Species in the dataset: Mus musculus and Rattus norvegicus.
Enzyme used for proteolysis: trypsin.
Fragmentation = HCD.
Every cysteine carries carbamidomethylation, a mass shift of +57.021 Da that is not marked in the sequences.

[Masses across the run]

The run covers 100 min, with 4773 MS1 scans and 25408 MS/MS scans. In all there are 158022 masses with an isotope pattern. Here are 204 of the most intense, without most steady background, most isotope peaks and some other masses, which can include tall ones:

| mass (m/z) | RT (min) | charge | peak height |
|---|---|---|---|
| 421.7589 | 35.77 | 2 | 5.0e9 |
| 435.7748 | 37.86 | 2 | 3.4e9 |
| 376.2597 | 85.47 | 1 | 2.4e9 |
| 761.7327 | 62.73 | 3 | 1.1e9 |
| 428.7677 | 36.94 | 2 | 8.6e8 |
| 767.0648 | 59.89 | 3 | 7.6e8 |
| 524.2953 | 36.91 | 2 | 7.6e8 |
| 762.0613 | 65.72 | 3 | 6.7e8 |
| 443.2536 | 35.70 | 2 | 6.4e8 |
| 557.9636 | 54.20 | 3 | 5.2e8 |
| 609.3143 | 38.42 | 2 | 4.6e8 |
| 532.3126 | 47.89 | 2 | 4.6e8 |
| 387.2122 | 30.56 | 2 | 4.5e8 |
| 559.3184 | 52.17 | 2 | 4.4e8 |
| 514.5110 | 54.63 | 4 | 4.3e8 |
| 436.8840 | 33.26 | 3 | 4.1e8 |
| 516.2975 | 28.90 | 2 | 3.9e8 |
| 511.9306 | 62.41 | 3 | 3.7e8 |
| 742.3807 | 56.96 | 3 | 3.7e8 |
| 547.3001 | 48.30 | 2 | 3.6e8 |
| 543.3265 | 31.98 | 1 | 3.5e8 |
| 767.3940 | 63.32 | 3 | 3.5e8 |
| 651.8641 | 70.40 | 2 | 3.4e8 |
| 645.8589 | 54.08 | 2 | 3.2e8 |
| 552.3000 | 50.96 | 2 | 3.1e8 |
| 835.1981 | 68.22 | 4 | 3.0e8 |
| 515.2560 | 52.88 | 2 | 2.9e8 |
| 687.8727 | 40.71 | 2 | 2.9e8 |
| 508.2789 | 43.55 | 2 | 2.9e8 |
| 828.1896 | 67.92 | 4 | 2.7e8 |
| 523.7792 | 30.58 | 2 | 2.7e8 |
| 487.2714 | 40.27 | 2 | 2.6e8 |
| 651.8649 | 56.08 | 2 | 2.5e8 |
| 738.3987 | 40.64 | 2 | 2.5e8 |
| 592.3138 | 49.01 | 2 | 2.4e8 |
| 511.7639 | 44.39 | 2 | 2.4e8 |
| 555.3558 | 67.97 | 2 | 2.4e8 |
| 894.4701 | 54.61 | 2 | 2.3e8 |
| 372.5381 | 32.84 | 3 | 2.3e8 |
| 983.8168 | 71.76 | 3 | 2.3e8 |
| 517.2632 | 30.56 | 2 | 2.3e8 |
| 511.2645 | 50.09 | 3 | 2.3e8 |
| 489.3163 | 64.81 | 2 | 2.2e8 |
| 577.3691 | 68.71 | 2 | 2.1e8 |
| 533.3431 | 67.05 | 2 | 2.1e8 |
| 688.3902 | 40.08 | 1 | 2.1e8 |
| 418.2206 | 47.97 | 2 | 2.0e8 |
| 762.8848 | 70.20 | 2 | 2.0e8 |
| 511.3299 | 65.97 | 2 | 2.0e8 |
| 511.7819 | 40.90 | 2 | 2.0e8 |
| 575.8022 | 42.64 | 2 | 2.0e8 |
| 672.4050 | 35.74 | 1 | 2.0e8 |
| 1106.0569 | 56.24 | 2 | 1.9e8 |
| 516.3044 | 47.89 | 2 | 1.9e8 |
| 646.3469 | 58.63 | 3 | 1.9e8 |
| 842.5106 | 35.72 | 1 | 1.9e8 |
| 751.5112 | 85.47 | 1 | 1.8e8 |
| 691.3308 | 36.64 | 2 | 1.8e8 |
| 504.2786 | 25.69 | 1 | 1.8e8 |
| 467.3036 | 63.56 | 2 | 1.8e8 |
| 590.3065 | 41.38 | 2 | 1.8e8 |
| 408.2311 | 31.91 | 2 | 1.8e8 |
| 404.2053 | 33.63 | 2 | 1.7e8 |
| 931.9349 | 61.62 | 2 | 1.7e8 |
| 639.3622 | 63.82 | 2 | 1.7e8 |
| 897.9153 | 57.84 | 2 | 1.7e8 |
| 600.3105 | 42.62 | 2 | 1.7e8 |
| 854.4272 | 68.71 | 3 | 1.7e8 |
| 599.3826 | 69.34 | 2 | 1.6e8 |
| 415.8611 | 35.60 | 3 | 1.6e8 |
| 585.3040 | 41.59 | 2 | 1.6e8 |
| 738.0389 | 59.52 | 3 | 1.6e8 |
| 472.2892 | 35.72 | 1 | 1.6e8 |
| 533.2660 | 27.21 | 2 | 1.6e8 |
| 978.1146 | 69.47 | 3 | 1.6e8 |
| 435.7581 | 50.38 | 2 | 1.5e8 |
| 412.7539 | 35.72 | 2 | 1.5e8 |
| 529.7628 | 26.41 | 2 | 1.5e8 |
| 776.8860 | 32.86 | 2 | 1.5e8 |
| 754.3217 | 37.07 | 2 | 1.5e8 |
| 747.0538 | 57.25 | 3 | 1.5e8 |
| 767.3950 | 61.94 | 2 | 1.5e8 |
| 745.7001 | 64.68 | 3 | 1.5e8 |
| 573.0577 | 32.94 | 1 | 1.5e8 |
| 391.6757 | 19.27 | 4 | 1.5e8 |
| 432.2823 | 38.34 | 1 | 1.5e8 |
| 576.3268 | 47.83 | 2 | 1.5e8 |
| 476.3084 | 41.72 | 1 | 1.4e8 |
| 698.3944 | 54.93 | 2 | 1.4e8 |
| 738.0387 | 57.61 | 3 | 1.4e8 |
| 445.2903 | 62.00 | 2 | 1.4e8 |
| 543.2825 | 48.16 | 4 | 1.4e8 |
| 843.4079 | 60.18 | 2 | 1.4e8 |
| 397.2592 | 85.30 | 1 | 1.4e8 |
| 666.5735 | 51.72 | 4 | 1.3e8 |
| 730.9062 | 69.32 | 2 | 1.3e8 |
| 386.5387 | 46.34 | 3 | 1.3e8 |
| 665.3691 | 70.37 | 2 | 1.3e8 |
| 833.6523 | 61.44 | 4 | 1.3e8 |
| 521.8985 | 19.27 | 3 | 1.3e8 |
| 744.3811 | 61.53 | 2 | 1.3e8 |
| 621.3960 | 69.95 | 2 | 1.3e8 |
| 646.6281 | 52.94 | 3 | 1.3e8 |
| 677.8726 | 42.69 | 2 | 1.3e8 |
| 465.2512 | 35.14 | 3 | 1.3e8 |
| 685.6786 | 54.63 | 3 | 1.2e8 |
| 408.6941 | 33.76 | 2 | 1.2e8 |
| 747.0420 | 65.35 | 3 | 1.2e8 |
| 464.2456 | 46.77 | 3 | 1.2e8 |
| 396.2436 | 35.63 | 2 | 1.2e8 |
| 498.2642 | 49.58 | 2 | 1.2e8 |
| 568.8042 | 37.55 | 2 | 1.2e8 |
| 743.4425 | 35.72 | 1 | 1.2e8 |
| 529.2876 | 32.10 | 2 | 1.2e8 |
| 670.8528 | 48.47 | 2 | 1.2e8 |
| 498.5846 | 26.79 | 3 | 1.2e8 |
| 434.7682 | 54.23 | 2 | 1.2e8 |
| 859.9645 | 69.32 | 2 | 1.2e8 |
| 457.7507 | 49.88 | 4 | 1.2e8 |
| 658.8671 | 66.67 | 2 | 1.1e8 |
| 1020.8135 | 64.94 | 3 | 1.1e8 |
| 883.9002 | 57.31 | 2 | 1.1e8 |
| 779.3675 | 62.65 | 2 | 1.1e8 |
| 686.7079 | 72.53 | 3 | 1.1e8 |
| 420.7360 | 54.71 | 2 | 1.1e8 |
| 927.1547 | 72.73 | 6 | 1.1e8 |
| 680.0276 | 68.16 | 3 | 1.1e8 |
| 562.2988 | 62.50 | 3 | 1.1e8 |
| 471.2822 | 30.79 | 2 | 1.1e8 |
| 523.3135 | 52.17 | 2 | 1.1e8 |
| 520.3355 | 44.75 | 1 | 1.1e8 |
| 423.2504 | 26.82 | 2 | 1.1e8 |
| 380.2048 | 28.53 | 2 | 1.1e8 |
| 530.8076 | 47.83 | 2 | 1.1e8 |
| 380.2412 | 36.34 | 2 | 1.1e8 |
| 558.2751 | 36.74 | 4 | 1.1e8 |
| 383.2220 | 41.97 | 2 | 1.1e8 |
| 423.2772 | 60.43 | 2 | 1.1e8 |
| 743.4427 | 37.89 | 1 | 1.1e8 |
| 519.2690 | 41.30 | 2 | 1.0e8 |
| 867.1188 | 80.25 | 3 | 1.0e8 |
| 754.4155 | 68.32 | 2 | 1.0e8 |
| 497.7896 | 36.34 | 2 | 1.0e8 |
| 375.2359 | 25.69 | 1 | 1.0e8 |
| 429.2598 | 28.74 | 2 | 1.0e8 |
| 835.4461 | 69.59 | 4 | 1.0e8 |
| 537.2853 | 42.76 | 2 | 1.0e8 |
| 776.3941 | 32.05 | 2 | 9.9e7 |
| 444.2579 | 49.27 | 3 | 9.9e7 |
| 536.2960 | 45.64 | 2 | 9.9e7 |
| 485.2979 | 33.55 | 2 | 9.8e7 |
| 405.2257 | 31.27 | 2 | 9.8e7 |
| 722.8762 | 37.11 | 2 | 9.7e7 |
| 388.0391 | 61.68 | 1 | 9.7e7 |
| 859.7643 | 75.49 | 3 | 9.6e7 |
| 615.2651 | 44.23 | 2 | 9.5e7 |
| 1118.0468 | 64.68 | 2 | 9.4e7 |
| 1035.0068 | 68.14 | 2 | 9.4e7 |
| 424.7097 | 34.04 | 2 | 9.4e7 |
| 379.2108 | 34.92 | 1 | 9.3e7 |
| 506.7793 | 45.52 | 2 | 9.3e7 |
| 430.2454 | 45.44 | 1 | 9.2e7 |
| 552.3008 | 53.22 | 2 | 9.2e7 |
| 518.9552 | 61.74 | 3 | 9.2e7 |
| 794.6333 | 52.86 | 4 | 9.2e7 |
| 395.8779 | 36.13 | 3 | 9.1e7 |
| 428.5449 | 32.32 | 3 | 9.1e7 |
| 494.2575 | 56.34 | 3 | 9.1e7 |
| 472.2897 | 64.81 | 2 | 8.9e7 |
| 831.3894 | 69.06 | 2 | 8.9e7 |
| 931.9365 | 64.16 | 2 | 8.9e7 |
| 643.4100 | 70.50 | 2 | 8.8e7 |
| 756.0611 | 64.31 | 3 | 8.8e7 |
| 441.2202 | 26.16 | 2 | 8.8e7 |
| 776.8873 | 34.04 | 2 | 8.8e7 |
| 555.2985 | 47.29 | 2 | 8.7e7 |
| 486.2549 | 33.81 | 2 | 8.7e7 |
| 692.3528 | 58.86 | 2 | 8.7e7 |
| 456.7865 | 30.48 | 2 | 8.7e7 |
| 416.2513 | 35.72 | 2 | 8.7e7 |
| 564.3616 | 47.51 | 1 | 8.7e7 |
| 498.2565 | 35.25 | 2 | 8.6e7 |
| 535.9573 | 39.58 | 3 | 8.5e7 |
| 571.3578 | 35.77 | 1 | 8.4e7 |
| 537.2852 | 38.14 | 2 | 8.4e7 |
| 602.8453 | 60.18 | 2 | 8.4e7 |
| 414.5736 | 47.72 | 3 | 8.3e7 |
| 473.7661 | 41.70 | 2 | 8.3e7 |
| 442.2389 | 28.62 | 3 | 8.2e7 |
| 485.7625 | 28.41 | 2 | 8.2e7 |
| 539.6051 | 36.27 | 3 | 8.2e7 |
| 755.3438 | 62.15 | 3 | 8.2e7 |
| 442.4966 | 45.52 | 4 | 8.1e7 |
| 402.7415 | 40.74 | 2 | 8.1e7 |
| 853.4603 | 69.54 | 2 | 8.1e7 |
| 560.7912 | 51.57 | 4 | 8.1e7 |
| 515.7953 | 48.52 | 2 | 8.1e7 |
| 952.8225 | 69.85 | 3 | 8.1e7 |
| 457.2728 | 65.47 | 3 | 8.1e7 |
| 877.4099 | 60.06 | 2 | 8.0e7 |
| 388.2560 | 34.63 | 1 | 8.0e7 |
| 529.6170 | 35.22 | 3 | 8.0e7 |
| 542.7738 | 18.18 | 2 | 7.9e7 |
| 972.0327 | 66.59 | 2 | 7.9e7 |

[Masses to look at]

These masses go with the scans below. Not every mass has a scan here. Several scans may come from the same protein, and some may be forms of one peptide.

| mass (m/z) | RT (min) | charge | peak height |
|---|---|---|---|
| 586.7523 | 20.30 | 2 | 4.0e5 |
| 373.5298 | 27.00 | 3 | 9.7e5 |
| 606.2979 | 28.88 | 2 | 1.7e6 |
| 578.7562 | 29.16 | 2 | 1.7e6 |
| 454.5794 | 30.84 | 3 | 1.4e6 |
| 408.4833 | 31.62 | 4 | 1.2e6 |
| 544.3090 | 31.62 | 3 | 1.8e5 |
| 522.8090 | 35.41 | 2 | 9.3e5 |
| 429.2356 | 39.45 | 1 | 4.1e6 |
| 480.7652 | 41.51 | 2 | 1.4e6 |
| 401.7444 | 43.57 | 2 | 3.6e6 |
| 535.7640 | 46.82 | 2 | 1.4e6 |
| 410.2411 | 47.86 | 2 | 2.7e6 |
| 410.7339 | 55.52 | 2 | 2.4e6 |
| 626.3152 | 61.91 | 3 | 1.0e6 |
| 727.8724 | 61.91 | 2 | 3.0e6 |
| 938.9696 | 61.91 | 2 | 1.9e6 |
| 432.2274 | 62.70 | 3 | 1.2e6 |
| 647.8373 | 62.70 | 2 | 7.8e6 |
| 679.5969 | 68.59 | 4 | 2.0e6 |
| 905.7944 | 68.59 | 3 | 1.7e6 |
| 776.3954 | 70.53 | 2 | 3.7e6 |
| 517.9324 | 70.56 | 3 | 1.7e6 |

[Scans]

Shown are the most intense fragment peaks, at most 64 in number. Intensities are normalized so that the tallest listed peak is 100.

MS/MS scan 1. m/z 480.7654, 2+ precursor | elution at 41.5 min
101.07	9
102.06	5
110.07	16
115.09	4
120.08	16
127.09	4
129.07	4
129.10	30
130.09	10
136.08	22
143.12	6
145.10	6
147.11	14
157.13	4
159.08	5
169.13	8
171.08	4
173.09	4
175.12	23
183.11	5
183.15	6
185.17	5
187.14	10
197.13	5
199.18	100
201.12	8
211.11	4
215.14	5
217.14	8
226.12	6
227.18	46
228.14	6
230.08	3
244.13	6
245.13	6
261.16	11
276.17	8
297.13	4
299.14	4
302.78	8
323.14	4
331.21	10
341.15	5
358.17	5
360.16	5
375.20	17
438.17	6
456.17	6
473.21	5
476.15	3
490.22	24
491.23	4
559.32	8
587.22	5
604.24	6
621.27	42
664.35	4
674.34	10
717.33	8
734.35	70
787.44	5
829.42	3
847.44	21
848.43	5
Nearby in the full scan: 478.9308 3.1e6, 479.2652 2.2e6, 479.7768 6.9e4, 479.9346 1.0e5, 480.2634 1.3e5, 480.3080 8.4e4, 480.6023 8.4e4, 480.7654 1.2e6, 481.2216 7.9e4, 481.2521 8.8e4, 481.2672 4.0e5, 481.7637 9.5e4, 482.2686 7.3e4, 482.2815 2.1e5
Assignments:
129.10 y(1)-H2O
130.09 y(1)-NH3
147.11 y(1)
199.18 a(2)
217.14 int. LM-CO
227.18 b(2)
230.08 int. DN
244.13 y(2)-NH3
245.13 int. LM
261.16 y(2)
358.17 y(3)-NH3
360.16 int. LMD
375.20 y(3)
473.21 y(4)-NH3
490.22 y(4)
604.24 y(5)-NH3
621.27 y(5)
717.33 y(6)-NH3
734.35 y(6)
829.42 y(7)-H2O
847.44 y(7)
Best match: ILLMDNNK
Certainty: confident

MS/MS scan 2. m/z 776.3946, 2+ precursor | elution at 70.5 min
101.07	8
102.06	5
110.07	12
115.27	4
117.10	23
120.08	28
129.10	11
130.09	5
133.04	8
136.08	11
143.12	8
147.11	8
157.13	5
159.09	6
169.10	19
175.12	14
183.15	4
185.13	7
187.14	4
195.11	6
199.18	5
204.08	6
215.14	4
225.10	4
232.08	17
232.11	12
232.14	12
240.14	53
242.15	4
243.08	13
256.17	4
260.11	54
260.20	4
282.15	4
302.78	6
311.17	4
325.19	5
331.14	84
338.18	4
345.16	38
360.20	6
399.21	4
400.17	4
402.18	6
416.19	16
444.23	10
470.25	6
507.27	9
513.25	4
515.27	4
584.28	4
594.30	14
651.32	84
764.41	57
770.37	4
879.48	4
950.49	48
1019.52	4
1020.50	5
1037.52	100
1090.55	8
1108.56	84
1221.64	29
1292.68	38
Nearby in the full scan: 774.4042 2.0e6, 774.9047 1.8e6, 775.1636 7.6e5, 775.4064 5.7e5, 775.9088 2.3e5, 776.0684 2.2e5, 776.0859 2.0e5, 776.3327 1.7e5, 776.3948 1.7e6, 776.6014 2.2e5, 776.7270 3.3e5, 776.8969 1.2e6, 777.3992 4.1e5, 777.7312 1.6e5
Assignments:
101.07 imm Q
120.08 imm F
133.04 imm C(cam)
157.13 int. AL-CO
159.09 imm W
175.12 y(1)
185.13 int. AL
204.08 int. CA-CO
232.08 int. CA
232.11 a(2)
232.14 y(2)
256.17 int. ALA
260.11 b(2)
331.14 b(3)
345.16 int. CAL
360.20 y(3)
444.23 b(4)
507.27 y(4)
515.27 b(5)
584.28 b(6)-H2O
594.30 y(5)
651.32 y(6)
764.41 y(7)
770.37 b(7)-H2O
950.49 y(8)
1020.50 y(9)-NH3
1037.52 y(9)
1090.55 y(10)-H2O
1108.56 y(10)
1221.64 y(11)
1292.68 y(12)
Best match: VCALASWLGSFQGR
Certainty: confident

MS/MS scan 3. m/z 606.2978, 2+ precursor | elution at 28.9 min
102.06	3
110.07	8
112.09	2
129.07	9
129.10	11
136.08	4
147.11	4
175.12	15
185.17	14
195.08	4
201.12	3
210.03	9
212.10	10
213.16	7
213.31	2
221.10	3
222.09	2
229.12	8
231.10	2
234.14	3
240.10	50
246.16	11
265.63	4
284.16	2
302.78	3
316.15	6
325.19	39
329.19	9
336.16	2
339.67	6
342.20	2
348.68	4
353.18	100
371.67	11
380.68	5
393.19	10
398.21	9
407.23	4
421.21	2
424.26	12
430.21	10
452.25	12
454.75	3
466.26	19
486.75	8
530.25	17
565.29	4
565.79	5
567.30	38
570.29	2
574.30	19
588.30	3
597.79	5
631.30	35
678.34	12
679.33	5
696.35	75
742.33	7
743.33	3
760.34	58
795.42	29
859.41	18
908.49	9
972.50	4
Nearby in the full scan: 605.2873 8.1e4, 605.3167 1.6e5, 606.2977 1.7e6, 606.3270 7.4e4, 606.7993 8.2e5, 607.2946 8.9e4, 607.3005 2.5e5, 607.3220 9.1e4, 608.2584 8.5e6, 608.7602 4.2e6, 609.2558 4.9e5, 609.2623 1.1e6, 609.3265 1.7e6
Assignments:
102.06 imm E
110.07 imm H
112.09 imm R-NH3
175.12 y(1)
185.17 int. LV-CO
201.12 int. VE-CO
212.10 a(2)
213.16 int. LV
222.09 b(2)-H2O
229.12 int. VE
231.10 int. ET
240.10 b(2)
246.16 y(2)
284.16 y(5)-CH4SO++
316.15 y(5)++
325.19 a(3)
329.19 y(3)-CH4SO
336.16 b(3)-NH3
342.20 int. LVE
348.68 y(6)-CH4SO++
353.18 b(3)
371.67 y(6)-H2O++
380.68 y(6)++
393.19 y(3)
398.21 y(7)-CH4SO++
421.21 y(7)-H2O++
424.26 a(4)
430.21 y(7)++
452.25 b(4)
454.75 y(8)-CH4SO++
466.26 y(4)-CH4SO
486.75 y(8)++
530.25 y(4)
567.30 y(5)-CH4SO
574.30 prec-CH4SO++
597.79 prec-NH3++
631.30 y(5)
696.35 y(6)-CH4SO
742.33 y(6)-H2O
760.34 y(6)
795.42 y(7)-CH4SO
859.41 y(7)
972.50 y(8)
Best match: (-17.03)-QQLVETHM(+15.99)AR
Certainty: confident

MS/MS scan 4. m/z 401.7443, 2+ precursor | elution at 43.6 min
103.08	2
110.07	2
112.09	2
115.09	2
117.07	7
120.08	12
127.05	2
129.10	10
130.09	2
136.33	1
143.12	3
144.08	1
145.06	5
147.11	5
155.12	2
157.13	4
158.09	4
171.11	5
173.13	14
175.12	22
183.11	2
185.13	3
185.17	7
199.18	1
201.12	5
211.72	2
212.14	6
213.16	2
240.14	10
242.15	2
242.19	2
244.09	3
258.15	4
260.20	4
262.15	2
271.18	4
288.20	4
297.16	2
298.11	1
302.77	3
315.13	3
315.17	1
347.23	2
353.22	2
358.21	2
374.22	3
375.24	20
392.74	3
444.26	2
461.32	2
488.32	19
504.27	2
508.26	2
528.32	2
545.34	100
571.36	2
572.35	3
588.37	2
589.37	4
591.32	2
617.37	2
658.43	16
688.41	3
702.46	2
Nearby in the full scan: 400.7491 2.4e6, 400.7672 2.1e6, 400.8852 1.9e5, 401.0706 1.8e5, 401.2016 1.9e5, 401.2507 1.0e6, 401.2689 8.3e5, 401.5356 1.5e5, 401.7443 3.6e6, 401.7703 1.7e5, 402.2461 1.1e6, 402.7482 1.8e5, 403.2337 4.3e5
Assignments:
112.09 imm R-NH3
117.07 a(2)
127.05 b(2)-H2O
143.12 int. LG-CO
145.06 b(2)
158.09 y(1)-NH3
171.11 int. LG
173.13 int. SL-CO
175.12 y(1)
183.11 int. SL-H2O
201.12 int. SL
240.14 b(3)-H2O
258.15 b(3)
271.18 y(2)-NH3
288.20 y(2)
297.16 b(4)-H2O
315.17 b(4)
358.21 y(3)-NH3
375.24 y(3)
392.74 prec-H2O++
488.32 y(4)
528.32 y(5)-NH3
545.34 y(5)
658.43 y(6)
Best match: GSLGLSLR
Certainty: confident

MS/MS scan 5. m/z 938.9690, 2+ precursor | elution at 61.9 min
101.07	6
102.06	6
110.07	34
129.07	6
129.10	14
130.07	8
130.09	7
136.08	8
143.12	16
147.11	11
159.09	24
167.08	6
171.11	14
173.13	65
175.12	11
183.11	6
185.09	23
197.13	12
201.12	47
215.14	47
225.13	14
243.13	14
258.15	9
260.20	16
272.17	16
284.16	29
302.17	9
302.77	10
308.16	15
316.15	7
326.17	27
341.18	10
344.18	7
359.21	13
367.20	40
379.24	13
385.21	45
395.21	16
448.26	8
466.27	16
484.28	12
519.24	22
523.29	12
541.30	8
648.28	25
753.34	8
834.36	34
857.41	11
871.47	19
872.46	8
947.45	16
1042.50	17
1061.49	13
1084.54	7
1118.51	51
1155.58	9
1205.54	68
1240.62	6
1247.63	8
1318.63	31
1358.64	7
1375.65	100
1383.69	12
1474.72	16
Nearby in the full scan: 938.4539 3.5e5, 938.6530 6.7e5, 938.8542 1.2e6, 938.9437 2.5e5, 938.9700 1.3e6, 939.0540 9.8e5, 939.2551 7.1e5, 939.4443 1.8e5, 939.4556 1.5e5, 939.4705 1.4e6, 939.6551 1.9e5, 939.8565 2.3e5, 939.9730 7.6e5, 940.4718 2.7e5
Assignments:
102.06 imm E
143.12 int. GL-CO
159.09 imm W
167.08 int. SP-H2O
171.11 int. GL
173.13 a(2)
175.12 y(1)
183.11 b(2)-H2O
185.09 int. SP
197.13 int. LT-H2O
201.12 b(2)
215.14 int. LT
258.15 int. TVG
272.17 y(2)
284.16 b(3)-H2O
302.17 b(3)
359.21 y(3)
385.21 b(4)-H2O
484.28 b(5)-H2O
519.24 y(4)
541.30 b(6)-H2O
648.28 y(5)
834.36 y(6)
947.45 y(7)
1061.49 y(8)
1118.51 y(9)
1205.54 y(10)
1318.63 y(11)
1375.65 y(12)
1474.72 y(13)
Best match: SLTTVGLSGNLWECSPR
Certainty: confident

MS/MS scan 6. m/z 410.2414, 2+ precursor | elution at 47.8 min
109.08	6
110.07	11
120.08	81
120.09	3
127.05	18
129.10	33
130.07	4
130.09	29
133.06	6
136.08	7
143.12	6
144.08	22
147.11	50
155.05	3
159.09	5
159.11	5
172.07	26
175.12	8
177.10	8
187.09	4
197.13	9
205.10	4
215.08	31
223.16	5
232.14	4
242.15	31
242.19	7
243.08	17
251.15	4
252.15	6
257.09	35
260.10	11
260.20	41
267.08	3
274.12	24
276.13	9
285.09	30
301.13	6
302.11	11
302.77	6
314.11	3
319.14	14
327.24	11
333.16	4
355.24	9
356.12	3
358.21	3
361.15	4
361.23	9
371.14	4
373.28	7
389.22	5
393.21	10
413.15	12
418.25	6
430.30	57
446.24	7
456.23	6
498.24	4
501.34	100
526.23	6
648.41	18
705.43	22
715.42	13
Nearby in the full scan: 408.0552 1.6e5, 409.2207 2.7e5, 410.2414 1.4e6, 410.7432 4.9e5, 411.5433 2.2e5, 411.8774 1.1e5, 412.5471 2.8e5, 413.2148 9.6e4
Assignments:
120.08 imm F
129.10 y(1)-H2O
130.09 y(1)-NH3
144.08 a(2)
147.11 y(1)
155.05 b(2)-NH3
172.07 b(2)
177.10 int. GF-CO
205.10 int. GF
242.15 int. AGL
242.19 y(2)-H2O
260.20 y(2)
276.13 int. GFA
301.13 b(3)-H2O
302.11 b(3)-NH3
319.14 b(3)
333.16 int. GFAG
355.24 int. AGLI
373.28 y(3)
389.22 int. FAGL
430.30 y(4)
501.34 y(5)
648.41 y(6)
705.43 y(7)
Best match: NGFAGLIK
Certainty: confident

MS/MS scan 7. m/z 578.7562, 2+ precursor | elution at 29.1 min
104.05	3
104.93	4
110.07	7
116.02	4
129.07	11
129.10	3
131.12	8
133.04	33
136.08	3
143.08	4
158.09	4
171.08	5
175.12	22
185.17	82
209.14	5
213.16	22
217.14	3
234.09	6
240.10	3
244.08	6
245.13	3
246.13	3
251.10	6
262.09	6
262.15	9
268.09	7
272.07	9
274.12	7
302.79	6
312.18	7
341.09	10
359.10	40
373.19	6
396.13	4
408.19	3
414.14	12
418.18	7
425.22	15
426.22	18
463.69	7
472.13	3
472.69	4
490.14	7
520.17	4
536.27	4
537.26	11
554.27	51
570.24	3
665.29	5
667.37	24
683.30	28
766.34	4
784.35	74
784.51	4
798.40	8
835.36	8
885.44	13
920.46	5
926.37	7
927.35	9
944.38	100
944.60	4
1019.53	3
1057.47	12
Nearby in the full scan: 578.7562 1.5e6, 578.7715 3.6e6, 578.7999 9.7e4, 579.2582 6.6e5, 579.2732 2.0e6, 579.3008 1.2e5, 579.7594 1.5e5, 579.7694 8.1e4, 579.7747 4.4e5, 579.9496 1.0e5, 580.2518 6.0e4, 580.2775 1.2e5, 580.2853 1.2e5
Assignments:
104.05 imm M
110.07 imm H
133.04 imm C(cam)
158.09 y(1)-NH3
175.12 y(1)
244.08 a(2)
272.07 b(2)
312.18 y(2)
341.09 b(3)-H2O
359.10 b(3)
426.22 y(3)
472.13 b(4)-H2O
490.14 b(4)
536.27 y(4)-H2O
537.26 y(4)-NH3
570.24 prec-NH3++
667.37 y(5)
798.40 y(6)
885.44 y(7)
Best match: (-17.03)-QCSMIQNHR
Certainty: confident
Probable second peptide in the scan: VLCTEEYSR (2+), giving b(2) 213.16, y(2) 262.15, b(3) 373.19, y(3) 425.22, y(5) 683.30, y(6) 784.35, y(7) 944.38, y(8) 1057.47

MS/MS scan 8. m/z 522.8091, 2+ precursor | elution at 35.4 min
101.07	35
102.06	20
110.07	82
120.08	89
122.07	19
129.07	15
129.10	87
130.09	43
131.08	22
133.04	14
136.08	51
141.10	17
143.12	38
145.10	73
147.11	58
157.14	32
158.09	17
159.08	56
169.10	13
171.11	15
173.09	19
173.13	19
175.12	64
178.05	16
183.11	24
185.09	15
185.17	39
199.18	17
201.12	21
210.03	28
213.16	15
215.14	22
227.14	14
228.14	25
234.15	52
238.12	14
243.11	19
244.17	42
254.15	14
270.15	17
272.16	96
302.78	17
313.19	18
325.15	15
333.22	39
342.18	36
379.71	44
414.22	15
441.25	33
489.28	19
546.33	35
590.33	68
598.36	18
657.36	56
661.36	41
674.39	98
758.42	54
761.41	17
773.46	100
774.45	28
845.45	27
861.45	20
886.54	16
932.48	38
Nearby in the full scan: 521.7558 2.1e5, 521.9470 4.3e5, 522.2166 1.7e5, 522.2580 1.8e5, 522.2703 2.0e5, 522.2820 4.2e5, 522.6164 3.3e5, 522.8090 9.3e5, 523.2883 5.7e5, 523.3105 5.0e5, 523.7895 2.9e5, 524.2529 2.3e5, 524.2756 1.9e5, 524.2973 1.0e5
Assignments:
101.07 imm Q
129.10 y(1)-H2O
130.09 y(1)-NH3
131.08 a(2)
147.11 y(1)
159.08 b(2)
234.15 y(2)
244.17 a(3)
254.15 b(3)-H2O
272.16 b(3)
313.19 int. NVV
333.22 y(3)
342.18 int. VQN
441.25 int. VQNV
546.33 y(5)
657.36 y(6)-NH3
674.39 y(6)
773.46 y(7)
886.54 y(8)
Best match: TGLVQNVVSK
Certainty: confident

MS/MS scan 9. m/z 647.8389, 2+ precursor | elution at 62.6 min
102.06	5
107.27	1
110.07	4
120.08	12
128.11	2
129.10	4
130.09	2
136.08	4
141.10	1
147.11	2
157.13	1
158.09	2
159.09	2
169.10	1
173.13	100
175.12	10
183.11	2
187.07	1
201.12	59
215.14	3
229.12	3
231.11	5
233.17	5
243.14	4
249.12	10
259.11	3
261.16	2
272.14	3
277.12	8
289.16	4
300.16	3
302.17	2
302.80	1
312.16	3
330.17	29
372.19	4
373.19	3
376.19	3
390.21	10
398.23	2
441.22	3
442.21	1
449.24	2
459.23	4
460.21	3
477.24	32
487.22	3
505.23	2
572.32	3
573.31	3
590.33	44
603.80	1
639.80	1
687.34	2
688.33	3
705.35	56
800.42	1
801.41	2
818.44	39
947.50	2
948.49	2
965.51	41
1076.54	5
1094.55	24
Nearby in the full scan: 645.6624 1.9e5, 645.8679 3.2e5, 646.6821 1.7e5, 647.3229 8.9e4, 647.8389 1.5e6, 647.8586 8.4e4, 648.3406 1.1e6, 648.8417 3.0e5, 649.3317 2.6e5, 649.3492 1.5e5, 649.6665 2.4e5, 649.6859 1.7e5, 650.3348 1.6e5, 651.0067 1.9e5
Assignments:
102.06 imm E
120.08 imm F
158.09 y(1)-NH3
173.13 a(2)
175.12 y(1)
183.11 b(2)-H2O
201.12 b(2)
215.14 int. LE-CO
229.12 int. LD
233.17 int. FL-CO
243.14 int. LE
249.12 int. EF-CO
259.11 int. EF-H2O
261.16 int. FL
272.14 y(2)-NH3
277.12 int. EF
289.16 y(2)
302.17 a(3)
312.16 b(3)-H2O
330.17 b(3)
373.19 y(3)-NH3
376.19 int. FLD
390.21 y(3)
449.24 a(4)
459.23 b(4)-H2O
460.21 y(4)-NH3
477.24 b(4)
505.23 int. EFLD
572.32 b(5)-H2O
573.31 y(5)-NH3
590.33 b(5)
687.34 b(6)-H2O
688.33 y(6)-NH3
705.35 b(6)
800.42 b(7)-H2O
801.41 y(7)-NH3
818.44 b(7)
947.50 y(8)-H2O
948.49 y(8)-NH3
965.51 y(8)
1076.54 y(9)-H2O
1094.55 y(9)
Best match: SLEFLDLSTNR
Certainty: confident

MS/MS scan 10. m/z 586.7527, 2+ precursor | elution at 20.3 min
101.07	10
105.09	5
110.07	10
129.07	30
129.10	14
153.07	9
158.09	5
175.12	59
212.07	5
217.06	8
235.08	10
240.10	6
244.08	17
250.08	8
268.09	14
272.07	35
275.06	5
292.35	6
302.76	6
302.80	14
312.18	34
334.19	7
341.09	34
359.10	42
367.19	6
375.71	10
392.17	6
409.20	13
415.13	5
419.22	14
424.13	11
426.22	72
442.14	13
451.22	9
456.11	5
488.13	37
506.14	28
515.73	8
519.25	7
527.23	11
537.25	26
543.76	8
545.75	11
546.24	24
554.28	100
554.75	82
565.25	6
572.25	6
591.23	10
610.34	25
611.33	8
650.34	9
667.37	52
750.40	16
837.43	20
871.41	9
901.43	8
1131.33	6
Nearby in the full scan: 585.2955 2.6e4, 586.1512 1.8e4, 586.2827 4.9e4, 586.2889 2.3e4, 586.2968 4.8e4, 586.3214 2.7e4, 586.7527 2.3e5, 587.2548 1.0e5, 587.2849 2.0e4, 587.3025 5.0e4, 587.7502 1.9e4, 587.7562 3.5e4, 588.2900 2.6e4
Against scan 7, this peptide measures about 15.99 Da heavier. The peaks in common include that scan's b(2), b(3), y(1), y(2), y(3) and y(5). Shifted by that mass: scan 7's b(4) to 506.14, y(7) to 901.43.
Assignments:
101.07 imm Q
110.07 imm H
158.09 y(1)-NH3
175.12 y(1)
217.06 int. SM(+15.99)-H2O
235.08 int. SM(+15.99)
244.08 a(2)
272.07 b(2)
312.18 y(2)
334.19 y(5)++
341.09 b(3)-H2O
359.10 b(3)
409.20 y(3)-NH3
419.22 y(7)-CH4SO++
426.22 y(3)
442.14 b(4)-CH4SO
451.22 y(7)++
488.13 b(4)-H2O
506.14 b(4)
537.25 y(4)-NH3
554.28 y(4)
554.75 prec-CH4SO++
650.34 y(5)-NH3
667.37 y(5)
750.40 y(6)-CH4SO
837.43 y(7)-CH4SO
901.43 y(7)
Best match: (-17.03)-QCSM(+15.99)IQNHR
Certainty: confident

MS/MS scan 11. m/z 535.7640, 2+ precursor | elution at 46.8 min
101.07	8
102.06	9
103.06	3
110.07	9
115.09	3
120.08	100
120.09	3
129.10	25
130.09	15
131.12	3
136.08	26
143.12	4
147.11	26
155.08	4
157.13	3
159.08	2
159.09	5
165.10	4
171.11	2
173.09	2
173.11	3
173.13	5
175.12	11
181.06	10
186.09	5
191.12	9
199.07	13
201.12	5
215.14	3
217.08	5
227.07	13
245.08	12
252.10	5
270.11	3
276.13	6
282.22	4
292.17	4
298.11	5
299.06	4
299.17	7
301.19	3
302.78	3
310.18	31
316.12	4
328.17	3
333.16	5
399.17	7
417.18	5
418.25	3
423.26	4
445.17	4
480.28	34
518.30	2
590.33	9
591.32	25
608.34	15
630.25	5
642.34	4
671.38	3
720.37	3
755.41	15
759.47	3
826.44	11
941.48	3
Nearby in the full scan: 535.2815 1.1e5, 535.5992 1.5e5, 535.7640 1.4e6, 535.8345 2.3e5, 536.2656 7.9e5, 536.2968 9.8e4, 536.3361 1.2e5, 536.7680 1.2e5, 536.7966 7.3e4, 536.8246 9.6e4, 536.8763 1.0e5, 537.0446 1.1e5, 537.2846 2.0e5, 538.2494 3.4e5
Assignments:
101.07 imm Q
102.06 a(1)
120.08 imm F
129.10 y(1)-H2O
130.09 y(1)-NH3
136.08 imm Y
143.12 int. GL-CO
147.11 y(1)
171.11 int. GL
186.09 int. QG
217.08 a(2)
227.07 b(2)-H2O
245.08 b(2)
276.13 int. FQ
292.17 y(2)-H2O
298.11 b(3)-H2O
299.17 int. QGL
310.18 y(2)
316.12 b(3)
333.16 int. FQG
423.26 y(3)
445.17 b(4)-H2O
480.28 y(4)
591.32 y(5)-NH3
608.34 y(5)
630.25 b(6)-H2O
755.41 y(6)
826.44 y(7)
941.48 y(8)
Best match: EDAFQGLYK
Certainty: confident

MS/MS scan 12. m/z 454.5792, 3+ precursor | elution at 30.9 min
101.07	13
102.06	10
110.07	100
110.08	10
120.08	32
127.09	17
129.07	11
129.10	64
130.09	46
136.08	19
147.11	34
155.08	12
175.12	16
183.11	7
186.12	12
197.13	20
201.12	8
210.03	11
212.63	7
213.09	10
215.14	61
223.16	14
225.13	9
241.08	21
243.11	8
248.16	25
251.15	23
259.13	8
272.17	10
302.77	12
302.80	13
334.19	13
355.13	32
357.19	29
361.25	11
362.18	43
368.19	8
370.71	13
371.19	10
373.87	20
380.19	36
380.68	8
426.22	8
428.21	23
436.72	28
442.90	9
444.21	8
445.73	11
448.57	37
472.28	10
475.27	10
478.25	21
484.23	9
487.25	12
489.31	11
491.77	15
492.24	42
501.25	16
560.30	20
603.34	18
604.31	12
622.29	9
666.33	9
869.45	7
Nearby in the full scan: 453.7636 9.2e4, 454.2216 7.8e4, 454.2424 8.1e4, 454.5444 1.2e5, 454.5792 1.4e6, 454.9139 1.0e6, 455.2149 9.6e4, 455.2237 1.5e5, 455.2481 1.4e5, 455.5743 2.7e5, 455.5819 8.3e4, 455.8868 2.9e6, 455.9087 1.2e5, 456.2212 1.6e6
Assignments:
101.07 imm Q
102.06 a(1)
110.07 imm H
129.10 y(1)-H2O
130.09 y(1)-NH3
147.11 y(1)
215.14 a(2)
223.16 int. LH-CO
225.13 b(2)-H2O
243.11 int. NQ
248.16 y(2)
251.15 int. LH
361.25 y(3)
362.18 b(3)-H2O
370.71 y(6)++
371.19 b(6)-H2O++
373.87 y(9)+++
380.19 b(3)
426.22 y(7)-H2O++
428.21 b(7)-H2O++
448.57 prec-H2O+++
472.28 y(4)-NH3
475.27 b(4)-H2O
489.31 y(4)
491.77 y(8)++
492.24 b(8)-H2O++
501.25 b(8)++
560.30 y(9)++
603.34 y(5)
604.31 b(5)-H2O
869.45 y(7)
Best match: ELHLEHNQLTK
Certainty: confident

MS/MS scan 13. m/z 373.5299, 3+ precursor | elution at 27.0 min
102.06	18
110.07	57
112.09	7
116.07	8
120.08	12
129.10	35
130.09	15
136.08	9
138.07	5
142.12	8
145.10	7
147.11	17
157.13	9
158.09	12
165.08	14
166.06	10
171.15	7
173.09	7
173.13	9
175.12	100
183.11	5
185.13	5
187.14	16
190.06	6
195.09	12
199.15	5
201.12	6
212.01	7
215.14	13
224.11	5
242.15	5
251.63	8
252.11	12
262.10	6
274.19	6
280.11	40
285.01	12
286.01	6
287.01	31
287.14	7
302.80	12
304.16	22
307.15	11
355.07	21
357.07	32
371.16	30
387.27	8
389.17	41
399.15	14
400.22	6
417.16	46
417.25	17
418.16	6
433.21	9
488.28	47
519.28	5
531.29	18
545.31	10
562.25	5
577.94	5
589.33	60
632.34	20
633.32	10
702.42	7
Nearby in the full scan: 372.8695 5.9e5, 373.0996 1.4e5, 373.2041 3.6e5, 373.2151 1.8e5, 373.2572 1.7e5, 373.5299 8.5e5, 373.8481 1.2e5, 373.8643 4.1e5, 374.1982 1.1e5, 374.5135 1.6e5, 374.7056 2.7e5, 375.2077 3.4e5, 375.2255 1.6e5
Assignments:
102.06 imm E
110.07 imm H
112.09 imm R-NH3
138.07 a(1)
145.10 int. TA-CO
157.13 int. AL-CO
158.09 y(1)-NH3
166.06 b(1)
173.09 int. TA
175.12 y(1)
185.13 int. AL
187.14 int. IT-CO
215.14 int. IT
252.11 a(2)
262.10 b(2)-H2O
280.11 b(2)
287.14 y(2)-NH3
304.16 y(2)
307.15 b(5)-H2O++
389.17 a(3)
399.15 b(3)-H2O
400.22 y(3)-NH3
417.16 b(3)
417.25 y(3)
488.28 y(4)
589.33 y(5)
702.42 y(6)
Best match: (+27.99)-HNHITALER
Certainty: probable

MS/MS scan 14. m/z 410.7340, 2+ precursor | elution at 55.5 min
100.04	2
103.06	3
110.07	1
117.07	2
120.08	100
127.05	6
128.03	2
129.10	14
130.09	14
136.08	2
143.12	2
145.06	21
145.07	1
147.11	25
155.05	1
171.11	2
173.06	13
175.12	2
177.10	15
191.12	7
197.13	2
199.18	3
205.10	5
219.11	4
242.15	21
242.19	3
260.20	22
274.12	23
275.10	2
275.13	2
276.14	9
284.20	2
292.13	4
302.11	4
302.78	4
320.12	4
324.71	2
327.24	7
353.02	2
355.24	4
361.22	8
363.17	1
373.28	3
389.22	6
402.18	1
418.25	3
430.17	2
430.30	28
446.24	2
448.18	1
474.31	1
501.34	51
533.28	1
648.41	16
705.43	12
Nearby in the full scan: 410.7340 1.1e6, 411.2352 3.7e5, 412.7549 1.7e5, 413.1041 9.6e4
Against scan 6, this peptide measures about 0.99 Da heavier. The peaks in common include that scan's y(1), y(2), y(3), y(4), y(5), y(6) and y(7). Shifted by that mass: scan 6's b(2) to 173.06, b(3) to 320.12.
Assignments:
120.08 imm F
129.10 y(1)-H2O
130.09 y(1)-NH3
143.12 int. GL-CO
145.06 a(2)
147.11 y(1)
155.05 b(2)-H2O
171.11 int. GL
173.06 b(2)
177.10 int. GF-CO
191.12 int. FA-CO
205.10 int. GF
219.11 int. FA
242.15 int. AGL
242.19 y(2)-H2O
260.20 y(2)
276.14 int. GFA
284.20 int. GLI
292.13 a(3)
302.11 b(3)-H2O
320.12 b(3)
324.71 y(6)++
355.24 int. AGLI
373.28 y(3)
389.22 int. FAGL
430.17 b(5)-H2O
430.30 y(4)
448.18 b(5)
501.34 y(5)
648.41 y(6)
705.43 y(7)
Best match: N(+0.98)GFAGLIK
Certainty: confident

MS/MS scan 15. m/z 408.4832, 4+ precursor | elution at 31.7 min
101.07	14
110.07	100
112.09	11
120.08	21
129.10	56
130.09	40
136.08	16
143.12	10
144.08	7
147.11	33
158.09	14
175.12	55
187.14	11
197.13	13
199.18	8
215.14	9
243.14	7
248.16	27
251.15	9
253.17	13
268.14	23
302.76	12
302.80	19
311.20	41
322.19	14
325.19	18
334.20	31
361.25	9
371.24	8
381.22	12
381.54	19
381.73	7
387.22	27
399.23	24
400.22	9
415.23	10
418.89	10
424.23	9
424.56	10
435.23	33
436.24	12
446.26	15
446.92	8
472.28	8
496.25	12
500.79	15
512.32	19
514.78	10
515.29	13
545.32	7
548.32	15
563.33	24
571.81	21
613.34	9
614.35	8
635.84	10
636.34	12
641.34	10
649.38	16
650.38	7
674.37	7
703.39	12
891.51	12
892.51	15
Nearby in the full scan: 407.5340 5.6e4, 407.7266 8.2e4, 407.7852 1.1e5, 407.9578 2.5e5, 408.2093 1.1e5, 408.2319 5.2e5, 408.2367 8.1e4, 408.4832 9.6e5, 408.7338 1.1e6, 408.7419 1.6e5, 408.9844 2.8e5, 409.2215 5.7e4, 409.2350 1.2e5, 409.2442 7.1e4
Against scan 12, this peptide measures about 269.19 Da heavier. Shared peaks include scan 12's y(1), y(2) and y(3). Shifted by that mass, divided by the ion's charge: that scan's b(3) to 649.38 (b(5) here), b(8)++ to 635.84 (b(10)++ here).
Assignments:
101.07 imm Q
110.07 imm H
112.09 imm R-NH3
129.10 y(1)-H2O
130.09 y(1)-NH3
147.11 y(1)
187.14 int. LT-CO
197.13 int. LT-H2O
215.14 int. LT
243.14 int. EL
248.16 y(2)
251.15 int. LH
253.17 b(2)-NH3
325.19 b(5)++
361.25 y(3)
371.24 a(3)
381.22 b(3)-H2O
381.54 b(9)+++
381.73 b(6)++
399.23 b(3)
424.23 b(10)+++
435.23 y(7)++
446.26 b(7)++
472.28 y(4)-NH3
512.32 b(4)
514.78 b(8)++
515.29 b(8)++ iso1
571.81 b(9)++
635.84 b(10)++
636.34 b(10)++ iso1
649.38 b(5)
891.51 b(7)
Best match: LRELHLEHNQLTK
Certainty: confident

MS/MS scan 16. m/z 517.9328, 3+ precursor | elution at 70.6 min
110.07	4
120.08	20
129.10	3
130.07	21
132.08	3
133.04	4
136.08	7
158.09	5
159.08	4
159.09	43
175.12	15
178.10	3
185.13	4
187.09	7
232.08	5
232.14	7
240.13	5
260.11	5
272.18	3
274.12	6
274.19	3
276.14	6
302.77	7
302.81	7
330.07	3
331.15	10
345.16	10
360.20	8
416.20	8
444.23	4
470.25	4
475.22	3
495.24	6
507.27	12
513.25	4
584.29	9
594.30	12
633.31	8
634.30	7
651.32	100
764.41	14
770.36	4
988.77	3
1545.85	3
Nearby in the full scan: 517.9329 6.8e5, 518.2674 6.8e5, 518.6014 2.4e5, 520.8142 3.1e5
The same neutral mass as scan 2, at another charge and at about the same time. Recurring here: scan 2's b(4), y(1), y(2), y(3), y(4), y(5), y(6) and y(7).
Assignments:
120.08 imm F
133.04 imm C(cam)
158.09 y(1)-NH3
159.09 imm W
175.12 y(1)
185.13 int. AL
232.08 int. CA
232.14 y(2)
260.11 b(2)
274.12 int. SW
276.14 int. FQ
331.15 b(3)
345.16 int. CAL
360.20 y(3)
416.20 int. CALA
444.23 b(4)
507.27 y(4)
584.29 b(6)-H2O
594.30 y(5)
633.31 y(6)-H2O
634.30 y(6)-NH3
651.32 y(6)
764.41 y(7)
770.36 b(7)-H2O
Best match: VCALASWLGSFQGR
Certainty: confident

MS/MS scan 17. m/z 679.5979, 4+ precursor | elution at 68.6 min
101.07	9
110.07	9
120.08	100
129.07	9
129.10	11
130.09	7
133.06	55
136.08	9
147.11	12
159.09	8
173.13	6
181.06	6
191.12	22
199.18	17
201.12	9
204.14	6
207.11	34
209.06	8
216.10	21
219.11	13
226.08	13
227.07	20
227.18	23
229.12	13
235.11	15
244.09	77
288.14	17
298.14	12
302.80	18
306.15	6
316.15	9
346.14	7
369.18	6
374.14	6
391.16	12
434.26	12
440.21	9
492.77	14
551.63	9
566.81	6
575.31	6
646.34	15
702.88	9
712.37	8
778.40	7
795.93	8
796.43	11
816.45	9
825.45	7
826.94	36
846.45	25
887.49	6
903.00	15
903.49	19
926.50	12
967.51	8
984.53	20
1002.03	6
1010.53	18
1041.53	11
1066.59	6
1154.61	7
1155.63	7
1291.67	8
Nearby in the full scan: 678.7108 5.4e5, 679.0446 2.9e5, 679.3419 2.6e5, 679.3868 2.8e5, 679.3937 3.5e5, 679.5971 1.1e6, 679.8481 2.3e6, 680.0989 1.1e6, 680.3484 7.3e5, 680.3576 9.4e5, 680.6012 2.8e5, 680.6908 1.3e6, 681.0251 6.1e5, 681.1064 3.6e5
Assignments:
101.07 imm Q
110.07 imm H
120.08 imm F
129.10 y(1)-H2O
130.09 y(1)-NH3
147.11 y(1)
159.09 imm W
173.13 int. IS-CO
191.12 int. FA-CO
201.12 int. IS
207.11 int. SF-CO
216.10 a(2)
219.11 int. FA
226.08 b(2)-H2O
227.07 b(2)-NH3
229.12 int. LD
235.11 int. SF
244.09 b(2)
288.14 int. TW
306.15 int. FAS
374.14 b(3)-NH3
391.16 b(3)
434.26 y(4)
646.34 y(11)++
702.88 y(12)++
795.93 y(13)++
796.43 y(13)++ iso1
846.45 y(14)++
903.00 y(15)++
926.50 y(8)
1002.03 y(17)-NH3++
1010.53 y(17)++
1041.53 y(9)
1154.61 y(10)
1291.67 y(11)
Best match: DQFASFSQLTWLHLDHNQISTVK
Certainty: confident

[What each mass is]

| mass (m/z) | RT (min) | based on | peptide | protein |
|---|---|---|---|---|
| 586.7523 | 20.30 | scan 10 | (-17.03)-QCSM(+15.99)IQNHR | Lrrtm2 |
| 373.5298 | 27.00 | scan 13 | (+27.99)-HNHITALER | Lrrtm2 |
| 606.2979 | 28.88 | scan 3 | (-17.03)-QQLVETHM(+15.99)AR | App |
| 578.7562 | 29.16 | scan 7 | (-17.03)-QCSMIQNHR | Lrrtm2 |
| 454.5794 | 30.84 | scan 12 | ELHLEHNQLTK | Lrrtm2 |
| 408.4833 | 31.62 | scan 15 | LRELHLEHNQLTK | Lrrtm2 |
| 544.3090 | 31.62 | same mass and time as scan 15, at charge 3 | LRELHLEHNQLTK | Lrrtm2 |
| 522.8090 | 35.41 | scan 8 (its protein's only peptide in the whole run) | TGLVQNVVSK | Slc22a23 (rests on one peptide) |
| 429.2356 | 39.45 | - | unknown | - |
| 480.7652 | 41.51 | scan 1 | ILLMDNNK | Lrrtm2 |
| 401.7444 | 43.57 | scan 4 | GSLGLSLR | Lrrtm2 |
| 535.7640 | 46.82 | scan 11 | EDAFQGLYK | Lrrtm2 |
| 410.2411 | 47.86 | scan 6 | NGFAGLIK | Lrrtm2 |
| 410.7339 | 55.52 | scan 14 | N(+0.98)GFAGLIK | Lrrtm2 |
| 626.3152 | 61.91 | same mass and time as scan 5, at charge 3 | SLTTVGLSGNLWECSPR | Lrrtm2 |
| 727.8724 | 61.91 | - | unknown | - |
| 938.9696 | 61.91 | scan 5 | SLTTVGLSGNLWECSPR | Lrrtm2 |
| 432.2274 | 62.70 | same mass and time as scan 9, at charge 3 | SLEFLDLSTNR | Lrrtm2 |
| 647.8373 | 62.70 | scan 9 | SLEFLDLSTNR | Lrrtm2 |
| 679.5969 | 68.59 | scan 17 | DQFASFSQLTWLHLDHNQISTVK | Lrrtm2 |
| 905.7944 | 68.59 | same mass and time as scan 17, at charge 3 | DQFASFSQLTWLHLDHNQISTVK | Lrrtm2 |
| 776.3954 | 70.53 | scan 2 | VCALASWLGSFQGR | Lrrtm2 |
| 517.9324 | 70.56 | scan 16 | VCALASWLGSFQGR | Lrrtm2 |

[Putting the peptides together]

- Scans 1, 2, 4, 5, 6, 7, 9, 10, 11, 12, 13, 14, 15, 16 and 17: 12 peptides of Leucine-rich repeat transmembrane neuronal protein 2 (Lrrtm2, Q8BGA3, Mus musculus). These scans cover residues 62-110, 182-192, 199-219, 281-288, 302-332 and 456-464 of its 515 residues.